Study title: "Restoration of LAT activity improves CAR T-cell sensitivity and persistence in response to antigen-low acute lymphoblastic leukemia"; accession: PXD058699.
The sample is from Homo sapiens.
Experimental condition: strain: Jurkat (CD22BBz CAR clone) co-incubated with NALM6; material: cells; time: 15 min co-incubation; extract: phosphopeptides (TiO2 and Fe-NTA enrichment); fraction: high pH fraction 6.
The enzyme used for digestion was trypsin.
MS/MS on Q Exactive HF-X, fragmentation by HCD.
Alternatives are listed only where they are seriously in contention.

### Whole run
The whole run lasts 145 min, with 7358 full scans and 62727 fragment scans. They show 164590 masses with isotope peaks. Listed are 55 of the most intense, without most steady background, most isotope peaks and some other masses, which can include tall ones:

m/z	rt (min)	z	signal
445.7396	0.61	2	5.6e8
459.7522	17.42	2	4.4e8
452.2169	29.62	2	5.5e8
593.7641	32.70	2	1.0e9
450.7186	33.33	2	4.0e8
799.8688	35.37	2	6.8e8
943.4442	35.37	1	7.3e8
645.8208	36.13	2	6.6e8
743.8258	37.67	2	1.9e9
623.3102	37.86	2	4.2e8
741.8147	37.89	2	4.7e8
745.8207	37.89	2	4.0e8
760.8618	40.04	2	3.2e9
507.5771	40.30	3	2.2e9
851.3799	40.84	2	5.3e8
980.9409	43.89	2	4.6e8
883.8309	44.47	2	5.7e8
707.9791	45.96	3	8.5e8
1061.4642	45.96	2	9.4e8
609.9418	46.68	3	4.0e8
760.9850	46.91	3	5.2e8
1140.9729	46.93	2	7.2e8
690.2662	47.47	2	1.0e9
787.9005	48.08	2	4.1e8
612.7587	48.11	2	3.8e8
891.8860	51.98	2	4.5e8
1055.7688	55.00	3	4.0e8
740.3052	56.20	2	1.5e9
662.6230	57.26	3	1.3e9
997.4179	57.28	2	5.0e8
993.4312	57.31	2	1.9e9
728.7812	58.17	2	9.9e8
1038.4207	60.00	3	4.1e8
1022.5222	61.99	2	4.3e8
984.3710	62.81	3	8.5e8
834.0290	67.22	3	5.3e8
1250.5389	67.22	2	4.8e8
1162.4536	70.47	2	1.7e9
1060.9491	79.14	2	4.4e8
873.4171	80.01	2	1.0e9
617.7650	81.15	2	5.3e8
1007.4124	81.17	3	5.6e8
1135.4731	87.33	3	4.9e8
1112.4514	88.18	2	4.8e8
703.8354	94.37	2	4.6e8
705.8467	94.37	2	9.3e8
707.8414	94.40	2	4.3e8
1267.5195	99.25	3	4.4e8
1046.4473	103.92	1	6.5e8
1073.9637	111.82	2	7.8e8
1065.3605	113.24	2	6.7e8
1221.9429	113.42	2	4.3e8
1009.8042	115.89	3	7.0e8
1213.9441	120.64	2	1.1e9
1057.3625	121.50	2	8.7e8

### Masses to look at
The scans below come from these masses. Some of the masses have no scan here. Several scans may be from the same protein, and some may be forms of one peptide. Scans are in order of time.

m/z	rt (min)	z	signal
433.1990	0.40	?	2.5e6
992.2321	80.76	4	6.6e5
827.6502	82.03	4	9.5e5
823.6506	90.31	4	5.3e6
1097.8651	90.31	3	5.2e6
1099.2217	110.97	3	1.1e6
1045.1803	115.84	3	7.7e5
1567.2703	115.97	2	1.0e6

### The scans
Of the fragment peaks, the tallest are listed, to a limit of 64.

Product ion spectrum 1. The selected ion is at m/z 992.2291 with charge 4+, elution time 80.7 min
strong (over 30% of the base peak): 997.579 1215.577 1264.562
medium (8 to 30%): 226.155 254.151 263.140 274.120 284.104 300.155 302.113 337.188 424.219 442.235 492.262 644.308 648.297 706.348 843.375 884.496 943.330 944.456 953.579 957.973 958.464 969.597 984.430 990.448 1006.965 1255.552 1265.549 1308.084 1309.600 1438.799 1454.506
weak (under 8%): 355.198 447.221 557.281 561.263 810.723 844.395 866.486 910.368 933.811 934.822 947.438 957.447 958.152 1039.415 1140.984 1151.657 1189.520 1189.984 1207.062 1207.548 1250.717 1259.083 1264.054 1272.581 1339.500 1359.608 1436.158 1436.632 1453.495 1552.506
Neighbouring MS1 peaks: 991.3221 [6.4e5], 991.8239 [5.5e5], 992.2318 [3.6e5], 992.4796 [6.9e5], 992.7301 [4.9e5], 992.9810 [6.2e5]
Rank 1: TPPR[+6.0201]DLPTIPGVTSPSSDEPPMEASQSHLR[+6.0201]NS[+79.9663]PEDK[+4.0251] (70%) or TPPR[+6.0201]DLPTIPGVTSPSSDEPPMEASQS[+79.9663]HLR[+6.0201]NSPEDK[+4.0251] (15%) or TPPR[+6.0201]DLPTIPGVTSPSSDEPPMEAS[+79.9663]QSHLR[+6.0201]NSPEDK[+4.0251] (5%)
Localization is not certain.
Fragment assignments (best match): b9 997.579 | y22-H3PO4++ 1215.577 | y22++ 1264.562 | y17++ 1006.965 | y27+++ 990.448 | b8 884.496 | y17-H3PO4++ 957.973 | int(PGV) 254.151 | y4 492.262 | y22+++ 843.375 | b14 1438.799 | y24-H3PO4++ 1309.600 | y23++ 1308.084 | int(PGVT) 355.198 | y14++ 844.395 | y10 1272.581 | b12 1250.717 | b8-H2O 866.486 | y23-H3PO4++ 1259.083 | y26++ 1436.632 | y27-H3PO4++ 1436.158 | b11 1151.657

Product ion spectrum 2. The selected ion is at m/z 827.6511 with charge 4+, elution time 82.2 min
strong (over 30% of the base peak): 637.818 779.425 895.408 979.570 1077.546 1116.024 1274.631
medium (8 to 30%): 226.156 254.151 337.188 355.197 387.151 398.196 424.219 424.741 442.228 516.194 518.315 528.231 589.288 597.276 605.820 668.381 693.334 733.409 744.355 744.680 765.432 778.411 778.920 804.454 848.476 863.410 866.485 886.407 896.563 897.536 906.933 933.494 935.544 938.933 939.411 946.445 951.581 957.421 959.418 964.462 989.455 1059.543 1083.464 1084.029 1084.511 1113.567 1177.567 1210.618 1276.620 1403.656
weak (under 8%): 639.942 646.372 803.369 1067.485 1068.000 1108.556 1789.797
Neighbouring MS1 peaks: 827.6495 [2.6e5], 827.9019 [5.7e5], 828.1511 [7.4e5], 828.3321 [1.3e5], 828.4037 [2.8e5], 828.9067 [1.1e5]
Rank 1: T[+79.9663]PPR[+6.0201]DLPTIPGVTSPSSDEPPM[+15.9949]EASQSHLR[+6.0201] (99%)
Fragment assignments: y11++ 637.818 | b9-H3PO4 979.570 | b9 1077.546 | y16++ 895.408 | y21++ 1116.024 | y11 1274.631 | y6 733.409 | b8-H2O 946.445 | y21+++ 744.355 | y10 1177.567 | b8-H3PO4 866.485 | y18++ 989.455 | int(PGV) 254.151 | y11-CH4SO++ 605.820 | b7 863.410 | b9-H2O 1059.543 | int(PSSDE) 516.194 | b8 964.462 | y7 804.454 | y8 933.494 | y17++ 938.933 | y21-CH4SO++ 1084.029 | int(PGVTS) 442.228 | int(PSSD) 387.151 | y16+++ 597.276 | y4 518.315 | int(PGVT) 355.197 | y10++ 589.288 | y17-CH4SO++ 906.933 | b6-H3PO4 668.381 | y12 1403.656 | y12-H2O++ 693.334 | y16-H2O++ 886.407 | b7-H3PO4 765.432 | y20++ 1067.485 | y16 1789.797 | y5 646.372 | y14++ 803.369

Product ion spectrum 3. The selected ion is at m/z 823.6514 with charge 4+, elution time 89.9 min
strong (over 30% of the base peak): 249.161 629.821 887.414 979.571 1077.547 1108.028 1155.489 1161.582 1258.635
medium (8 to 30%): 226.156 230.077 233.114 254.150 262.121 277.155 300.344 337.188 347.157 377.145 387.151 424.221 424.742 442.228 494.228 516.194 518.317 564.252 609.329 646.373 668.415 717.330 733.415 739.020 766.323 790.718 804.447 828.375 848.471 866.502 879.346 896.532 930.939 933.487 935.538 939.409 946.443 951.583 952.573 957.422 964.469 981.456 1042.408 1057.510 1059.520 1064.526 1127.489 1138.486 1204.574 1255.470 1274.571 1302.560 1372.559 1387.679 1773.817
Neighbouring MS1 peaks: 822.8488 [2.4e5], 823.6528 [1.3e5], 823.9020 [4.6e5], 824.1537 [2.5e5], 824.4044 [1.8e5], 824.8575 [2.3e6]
Compared with scan 2, the neutral mass is about 16.00 Da lighter. Shared peaks include that scan's b8, b9, y4, y5, y7 and y8. Moved by the same mass, divided by the ion's charge: scan 2's y10 to 1161.582, y11 to 1258.635, y11++ to 629.821, y12 to 1387.679, y16 to 1773.817.
Rank 1: T[+79.9663]PPR[+6.0201]DLPTIPGVTSPSSDEPPMEASQSHLR[+6.0201] (85%) or something unlisted (15%)
Fragment assignments: y11++ 629.821 | y16++ 887.414 | y11 1258.635 | b9 1077.547 | b9-H3PO4 979.571 | y21++ 1108.028 | y10 1161.582 | y7 804.447 | y8 933.487 | y21+++ 739.020 | y17++ 930.939 | int(PGV) 254.150 | int(PSSDE) 516.194 | b8 964.469 | y12 1387.679 | y16 1773.817 | y18++ 981.456 | int(PSSD) 387.151 | int(PGVTS) 442.228 | y9 1064.526 | y5 646.373 | y4 518.317

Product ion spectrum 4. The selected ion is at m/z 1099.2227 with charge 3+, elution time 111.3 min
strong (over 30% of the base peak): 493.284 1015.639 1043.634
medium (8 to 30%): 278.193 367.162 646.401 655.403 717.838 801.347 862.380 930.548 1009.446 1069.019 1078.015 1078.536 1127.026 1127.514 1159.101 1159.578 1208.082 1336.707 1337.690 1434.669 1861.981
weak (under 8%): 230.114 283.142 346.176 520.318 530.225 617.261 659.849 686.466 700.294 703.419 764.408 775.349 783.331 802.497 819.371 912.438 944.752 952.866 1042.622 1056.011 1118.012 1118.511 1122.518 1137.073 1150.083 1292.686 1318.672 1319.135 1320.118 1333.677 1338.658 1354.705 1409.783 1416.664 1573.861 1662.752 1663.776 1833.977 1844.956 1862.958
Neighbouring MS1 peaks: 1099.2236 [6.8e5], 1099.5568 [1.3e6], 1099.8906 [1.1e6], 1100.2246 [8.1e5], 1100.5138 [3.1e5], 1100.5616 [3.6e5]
Rank 1: R[+6.0201]VVLGDGVQLPPGDYSTTPGGTLFSTT[+79.9663]PGGTR[+6.0201] (65%) or R[+6.0201]VVLGDGVQLPPGDYSTTPGGTLFST[+79.9663]TPGGTR[+6.0201] (20%) or R[+6.0201]VVLGDGVQLPPGDYSTTPGGTLFS[+79.9663]TTPGGTR[+6.0201] (5%)
Localization is not certain.
Fragment assignments (best match): b10 1043.634 | y5 493.284 | a10 1015.639 | y14 1434.669 | b9 930.548 | y14-H3PO4 1336.707 | y22++ 1127.026 | y14++ 717.838 | b6 646.401 | b18 1861.981 | int(PPGD) 367.162 | y22-H3PO4++ 1078.015 | y9 1009.446 | y8 862.380 | b8 802.497 | b14 1409.783 | y22-NH3++ 1118.511 | y10 1122.518 | y14-H2O 1416.664 | b7 703.419 | int(PPGDYS) 617.261 | y7 775.349 | int(PPGDY) 530.225 | a18 1833.977 | y22-H2O++ 1118.012 | y8-H3PO4 764.408 | b18-NH3 1844.956

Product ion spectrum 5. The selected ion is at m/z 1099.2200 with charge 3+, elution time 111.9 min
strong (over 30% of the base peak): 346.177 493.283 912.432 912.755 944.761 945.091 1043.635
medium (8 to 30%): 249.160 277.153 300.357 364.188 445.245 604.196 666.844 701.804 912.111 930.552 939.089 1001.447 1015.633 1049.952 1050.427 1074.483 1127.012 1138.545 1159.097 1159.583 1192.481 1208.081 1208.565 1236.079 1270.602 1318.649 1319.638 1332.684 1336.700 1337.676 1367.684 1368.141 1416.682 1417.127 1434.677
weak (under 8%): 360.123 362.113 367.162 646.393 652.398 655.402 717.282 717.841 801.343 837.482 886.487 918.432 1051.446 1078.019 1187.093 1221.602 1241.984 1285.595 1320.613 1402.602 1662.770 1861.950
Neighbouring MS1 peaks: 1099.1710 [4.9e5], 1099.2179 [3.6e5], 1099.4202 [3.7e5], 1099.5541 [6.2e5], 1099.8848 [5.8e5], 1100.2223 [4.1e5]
Rank 1: R[+6.0201]VVLGDGVQLPPGDYSTTPGGTLFS[+79.9663]TTPGGTR[+6.0201] (25%) or R[+6.0201]VVLGDGVQLPPGDYSTTPGGTLFSTT[+79.9663]PGGTR[+6.0201] (25%) or R[+6.0201]VVLGDGVQLPPGDYSTTPGGTLFST[+79.9663]TPGGTR[+6.0201] (5%) or something unlisted (45%)
Localization is not certain.
Fragment assignments (best match): b10 1043.635 | y5 493.283 | y19++ 1001.447 | y14 1434.677 | a10 1015.633 | y14-H3PO4 1336.700 | y14-H2O 1416.682 | y22++ 1127.012 | b9 930.552 | y14++ 717.841 | y13-NH3 1320.613 | y22-H3PO4++ 1078.019 | int(PPGD) 367.162 | b6 646.393 | b18 1861.950

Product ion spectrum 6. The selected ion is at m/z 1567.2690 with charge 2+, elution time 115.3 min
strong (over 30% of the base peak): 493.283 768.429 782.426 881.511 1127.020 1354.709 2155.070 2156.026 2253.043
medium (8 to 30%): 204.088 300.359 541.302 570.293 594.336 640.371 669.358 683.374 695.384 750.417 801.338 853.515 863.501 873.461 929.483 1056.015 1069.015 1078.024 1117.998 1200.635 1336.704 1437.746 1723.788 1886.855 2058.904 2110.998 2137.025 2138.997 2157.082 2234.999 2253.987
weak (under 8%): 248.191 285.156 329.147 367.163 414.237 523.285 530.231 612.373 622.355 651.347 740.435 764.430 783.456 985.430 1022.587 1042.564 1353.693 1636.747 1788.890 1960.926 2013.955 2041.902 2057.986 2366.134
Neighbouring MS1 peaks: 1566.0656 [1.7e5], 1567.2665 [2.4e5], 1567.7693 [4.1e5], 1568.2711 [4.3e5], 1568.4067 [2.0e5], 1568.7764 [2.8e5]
Rank 1: VVLGDGVQLPPGDYSTT[+79.9663]PGGTLFSTTPGGTR[+6.0201] (90%)
Fragment assignments: y14 1354.709 | y5 493.283 | b9 881.511 | y22 2253.043 | y22-H3PO4 2155.070 | y22++ 1127.020 | b8 768.429 | y20 2058.904 | y9 929.483 | b7 640.371 | y22-H3PO4++ 1078.024 | y22-H2O 2234.999 | b9-H2O 863.501 | y6 594.336 | b6 541.302 | y12 1200.635 | y15-H3PO4 1437.746 | y18 1886.855 | y22-H2O++ 1117.998 | y14-H2O 1336.704 | b8-H2O 750.417 | y7 695.384 | y17 1723.788 | a9 853.515 | y10 1042.564 | y20-H3PO4 1960.926 | b6-H2O 523.285 | a7 612.373 | y18-H3PO4 1788.890 | int(PPGDY) 530.231 | y21-H3PO4 2057.986 | y20-NH3 2041.902 | int(GDGV) 329.147 | y16 1636.747 | a8 740.435 | int(PPGD) 367.163 | y23 2366.134 | int(GVQ) 285.156 | b7-H2O 622.355

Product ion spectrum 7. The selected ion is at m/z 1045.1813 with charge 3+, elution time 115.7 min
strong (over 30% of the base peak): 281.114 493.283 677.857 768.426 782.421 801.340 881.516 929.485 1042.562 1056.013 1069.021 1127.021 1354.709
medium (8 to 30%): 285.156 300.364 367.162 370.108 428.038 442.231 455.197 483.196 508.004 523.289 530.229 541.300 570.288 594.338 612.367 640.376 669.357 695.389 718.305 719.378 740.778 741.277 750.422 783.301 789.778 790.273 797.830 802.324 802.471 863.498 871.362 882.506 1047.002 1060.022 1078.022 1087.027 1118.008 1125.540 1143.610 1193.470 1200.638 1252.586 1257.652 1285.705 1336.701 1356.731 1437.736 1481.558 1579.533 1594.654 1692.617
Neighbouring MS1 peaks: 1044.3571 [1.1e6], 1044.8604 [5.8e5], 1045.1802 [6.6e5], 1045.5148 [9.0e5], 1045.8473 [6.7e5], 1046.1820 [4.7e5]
The same neutral mass as scan 6, in a different charge state and at about the same time. The peaks in common include that scan's y5, y6, y7, y9, y10, y12, y14 and y22++.
Rank 1: VVLGDGVQLPPGDYSTT[+79.9663]PGGTLFSTTPGGTR[+6.0201] (90%) or VVLGDGVQLPPGDYS[+79.9663]TTPGGTLFSTTPGGTR[+6.0201] (5%)
Localization is not certain.
Fragment assignments (best match): y14 1354.709 | y5 493.283 | y22++ 1127.021 | y8 782.421 | y9 929.485 | b9 881.516 | b8 768.426 | y14++ 677.857 | y10 1042.562 | y22-H2O++ 1118.008 | y6 594.338 | y22-H3PO4++ 1078.022 | int(PPGD) 367.162 | y7 695.389 | y11 1143.610 | y12 1200.638 | b7 640.376 | b9-H2O 863.498 | y14-H2O 1336.701 | b6 541.300 | y15-H3PO4++ 719.378 | int(PPGDY) 530.229 | y15-H3PO4 1437.736 | int(GVQ) 285.156 | y13 1257.652 | b8-H2O 750.422 | b6-H2O 523.289

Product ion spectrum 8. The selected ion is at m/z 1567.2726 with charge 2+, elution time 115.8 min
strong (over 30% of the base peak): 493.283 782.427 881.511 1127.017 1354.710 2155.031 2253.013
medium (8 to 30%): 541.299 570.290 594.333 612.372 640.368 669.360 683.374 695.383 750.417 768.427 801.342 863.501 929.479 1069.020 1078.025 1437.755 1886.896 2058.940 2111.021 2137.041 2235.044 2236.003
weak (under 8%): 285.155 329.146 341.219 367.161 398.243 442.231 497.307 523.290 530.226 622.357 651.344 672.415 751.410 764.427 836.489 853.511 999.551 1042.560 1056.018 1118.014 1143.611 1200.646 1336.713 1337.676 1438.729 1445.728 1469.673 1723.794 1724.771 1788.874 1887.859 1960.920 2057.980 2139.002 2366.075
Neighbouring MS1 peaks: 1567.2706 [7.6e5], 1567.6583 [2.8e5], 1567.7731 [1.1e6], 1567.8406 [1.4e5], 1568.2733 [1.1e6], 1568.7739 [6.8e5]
Same precursor as scan 6 and at about the same time. The peaks in common include that scan's y9, y10, y12, y14, y17, y20, y22 and y22++.
Rank 1: VVLGDGVQLPPGDYSTT[+79.9663]PGGTLFSTTPGGTR[+6.0201] (65%) or VVLGDGVQLPPGDYS[+79.9663]TTPGGTLFSTTPGGTR[+6.0201] (25%) or VVLGDGVQLPPGDYST[+79.9663]TPGGTLFSTTPGGTR[+6.0201] (5%)
Localization is not certain.
Fragment assignments (best match): y14 1354.710 | y5 493.283 | y22++ 1127.017 | y22-H3PO4 2155.031 | b9 881.511 | y22 2253.013 | b8 768.427 | y20 2058.940 | b7 640.368 | y6 594.333 | b6 541.299 | y9 929.479 | y22-NH3 2236.003 | y22-H2O 2235.044 | b9-H2O 863.501 | y18 1886.896 | b8-H2O 750.417 | y22-H3PO4++ 1078.025 | y15-H3PO4 1437.755 | y7 695.383 | a7 612.372 | y12 1200.646 | y10 1042.560 | y22-H2O++ 1118.014 | y14-H2O 1336.713 | int(GVQ) 285.155 | b6-H2O 523.290 | int(GVQL) 398.243 | b7-H2O 622.357 | int(VQL) 341.219 | b8-NH3 751.410 | y18-H3PO4 1788.874 | a9 853.511 | y20-H3PO4 1960.920 | int(PPGD) 367.161 | y17 1723.794 | y11 1143.611 | int(GDGV) 329.146 | y21-H3PO4 2057.980 | int(PPGDY) 530.226 | y23 2366.075 | y14-NH3 1337.676

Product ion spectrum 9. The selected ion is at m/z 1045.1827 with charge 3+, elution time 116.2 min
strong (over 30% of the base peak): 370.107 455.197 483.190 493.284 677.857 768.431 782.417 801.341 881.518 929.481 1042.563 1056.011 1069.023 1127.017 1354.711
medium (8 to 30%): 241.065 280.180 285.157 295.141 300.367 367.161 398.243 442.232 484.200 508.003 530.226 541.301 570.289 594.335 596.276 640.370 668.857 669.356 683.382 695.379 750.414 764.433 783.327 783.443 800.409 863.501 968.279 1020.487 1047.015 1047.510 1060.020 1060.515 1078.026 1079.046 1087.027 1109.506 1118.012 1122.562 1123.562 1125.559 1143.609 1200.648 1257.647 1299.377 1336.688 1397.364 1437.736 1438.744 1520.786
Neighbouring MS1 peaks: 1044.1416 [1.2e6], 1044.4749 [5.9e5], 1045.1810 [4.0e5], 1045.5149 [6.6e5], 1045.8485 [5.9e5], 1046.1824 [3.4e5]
The same neutral mass as scan 6, at another charge. Recurring here: scan 6's y5, y6, y7, y9, y10, y12, y14 and y22++.
Rank 1: VVLGDGVQLPPGDYSTT[+79.9663]PGGTLFSTTPGGTR[+6.0201] (55%) or VVLGDGVQLPPGDYS[+79.9663]TTPGGTLFSTTPGGTR[+6.0201] (35%) or VVLGDGVQLPPGDYST[+79.9663]TPGGTLFSTTPGGTR[+6.0201] (10%)
Localization is not certain.
Fragment assignments (best match): y5 493.284 | y14 1354.711 | y8 782.417 | y9 929.481 | y22++ 1127.017 | b9 881.518 | b8 768.431 | y10 1042.563 | y14++ 677.857 | y22-H3PO4++ 1078.026 | int(PPGD) 367.161 | b6 541.301 | y6 594.335 | y12 1200.648 | y11 1143.609 | y22-H2O++ 1118.012 | y7 695.379 | b7 640.370 | y14-NH3++ 669.356 | y14-H2O 1336.688 | y13 1257.647 | y15-H3PO4 isotope 1438.744 | b8-H2O 750.414 | b9-H2O 863.501 | int(PPGDY) 530.226 | y15-H3PO4 1437.736 | int(GVQ) 285.157 | y14-H2O++ 668.857 | int(GVQL) 398.243

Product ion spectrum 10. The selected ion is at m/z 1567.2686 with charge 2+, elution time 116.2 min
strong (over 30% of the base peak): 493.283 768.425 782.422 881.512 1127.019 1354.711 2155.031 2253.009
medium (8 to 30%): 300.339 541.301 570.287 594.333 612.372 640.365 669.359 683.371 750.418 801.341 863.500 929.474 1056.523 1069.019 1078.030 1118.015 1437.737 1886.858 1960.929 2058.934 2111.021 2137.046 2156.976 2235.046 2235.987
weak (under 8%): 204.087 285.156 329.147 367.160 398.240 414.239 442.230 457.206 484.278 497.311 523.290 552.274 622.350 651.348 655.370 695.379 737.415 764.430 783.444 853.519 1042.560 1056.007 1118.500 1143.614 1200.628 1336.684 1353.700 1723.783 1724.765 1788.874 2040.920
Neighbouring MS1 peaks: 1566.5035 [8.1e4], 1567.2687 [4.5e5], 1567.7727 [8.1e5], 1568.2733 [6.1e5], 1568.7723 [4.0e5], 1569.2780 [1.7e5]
The same neutral mass as scan 7, in a different charge state and at about the same time. Recurring here: that scan's y7, y8, y9, y10, y11, y12, y14 and y22++.
Rank 1: VVLGDGVQLPPGDYSTT[+79.9663]PGGTLFSTTPGGTR[+6.0201] (90%)
Fragment assignments: y14 1354.711 | y5 493.283 | y22++ 1127.019 | y22-H3PO4 2155.031 | y8 782.422 | b9 881.512 | b8 768.425 | y22 2253.009 | y20 2058.934 | b7 640.365 | y6 594.333 | y22-H2O 2235.046 | b6 541.301 | y22-NH3 2235.987 | b9-H2O 863.500 | y9 929.474 | y18 1886.858 | y22-H3PO4++ 1078.030 | y22-H2O++ 1118.015 | y20-H3PO4 1960.929 | b8-H2O 750.418 | a7 612.372 | y15-H3PO4 1437.737 | y22-NH3++ 1118.500 | y12 1200.628 | y20-H2O 2040.920 | y14-H2O 1336.684 | y10 1042.560 | y7 695.379 | int(GVQ) 285.156 | int(PPGD) 367.160 | b6-H2O 523.290 | y18-H3PO4 1788.874 | int(GVQL) 398.240 | b5 484.278 | y17 1723.783 | y11 1143.614 | int(GDGV) 329.147 | a9 853.519 | b7-H2O 622.350

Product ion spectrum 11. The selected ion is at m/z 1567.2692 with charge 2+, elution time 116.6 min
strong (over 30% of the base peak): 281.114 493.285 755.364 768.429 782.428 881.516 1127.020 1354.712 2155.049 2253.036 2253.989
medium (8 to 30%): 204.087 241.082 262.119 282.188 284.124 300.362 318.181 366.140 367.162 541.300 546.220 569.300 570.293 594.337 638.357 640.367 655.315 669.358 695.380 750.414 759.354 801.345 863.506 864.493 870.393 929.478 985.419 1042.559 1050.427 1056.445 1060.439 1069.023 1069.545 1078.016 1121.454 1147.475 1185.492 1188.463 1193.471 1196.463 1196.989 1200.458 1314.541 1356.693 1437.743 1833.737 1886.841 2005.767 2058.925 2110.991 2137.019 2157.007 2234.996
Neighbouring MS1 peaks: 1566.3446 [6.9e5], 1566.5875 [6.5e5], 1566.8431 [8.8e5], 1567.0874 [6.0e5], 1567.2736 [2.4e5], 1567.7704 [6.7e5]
The same precursor as scan 6. Shared peaks include that scan's y7, y9, y10, y14, y18, y20, y22 and y22++.
Rank 1: VVLGDGVQLPPGDYSTT[+79.9663]PGGTLFSTTPGGTR[+6.0201] (75%) or VVLGDGVQLPPGDYS[+79.9663]TTPGGTLFSTTPGGTR[+6.0201] (5%) or something unlisted (20%)
Localization is not certain.
Fragment assignments (best match): y14 1354.712 | y5 493.285 | y22++ 1127.020 | b8 768.429 | y22 2253.036 | b9 881.516 | y22-H3PO4 2155.049 | y20 2058.925 | b7 640.367 | b6 541.300 | y22-H2O 2234.996 | y6 594.337 | y15-H2O++ 759.354 | y9 929.478 | y2 282.188 | y10 1042.559 | b9-NH3 864.493 | y15-H3PO4 1437.743 | b9-H2O 863.506 | y22-H3PO4++ 1078.016 | y18 1886.841 | y7 695.380 | b8-H2O 750.414 | int(PPGD) 367.162

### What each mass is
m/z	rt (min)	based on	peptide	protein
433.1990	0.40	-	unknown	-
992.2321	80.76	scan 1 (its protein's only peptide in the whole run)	TPPR[+6.0201]DLPTIPGVTSPSSDEPPMEASQSHLR[+6.0201]NS[+79.9663]PEDK[+4.0251] (site uncertain)	EIF4EBP1 (rests on one peptide)
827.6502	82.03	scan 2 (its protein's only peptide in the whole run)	T[+79.9663]PPR[+6.0201]DLPTIPGVTSPSSDEPPM[+15.9949]EASQSHLR[+6.0201]	EIF4EBP1 (rests on one peptide)
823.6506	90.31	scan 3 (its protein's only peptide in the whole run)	T[+79.9663]PPR[+6.0201]DLPTIPGVTSPSSDEPPMEASQSHLR[+6.0201]	EIF4EBP1 (rests on one peptide)
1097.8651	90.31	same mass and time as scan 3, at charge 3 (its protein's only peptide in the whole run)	T[+79.9663]PPR[+6.0201]DLPTIPGVTSPSSDEPPMEASQSHLR[+6.0201]	EIF4EBP1 (rests on one peptide)
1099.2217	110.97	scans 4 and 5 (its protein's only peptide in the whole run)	R[+6.0201]VVLGDGVQLPPGDYSTTPGGTLFSTT[+79.9663]PGGTR[+6.0201] (site uncertain)	EIF4EBP1 (rests on one peptide)
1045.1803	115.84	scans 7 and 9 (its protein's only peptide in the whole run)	VVLGDGVQLPPGDYSTT[+79.9663]PGGTLFSTTPGGTR[+6.0201] (site uncertain)	EIF4EBP1 (rests on one peptide)
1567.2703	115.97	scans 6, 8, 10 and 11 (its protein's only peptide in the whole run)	VVLGDGVQLPPGDYSTT[+79.9663]PGGTLFSTTPGGTR[+6.0201]	EIF4EBP1 (rests on one peptide)

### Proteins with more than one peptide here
- Scans 1, 2, 3, 4, 6, 7, 8, 9, 10 and 11: 4 peptides of Eukaryotic translation initiation factor 4E-binding protein 1 (EIF4EBP1, Q13541). These scans cover residues 20-51 and 70-105 of its 118 residues. Scan 5 may belong here too.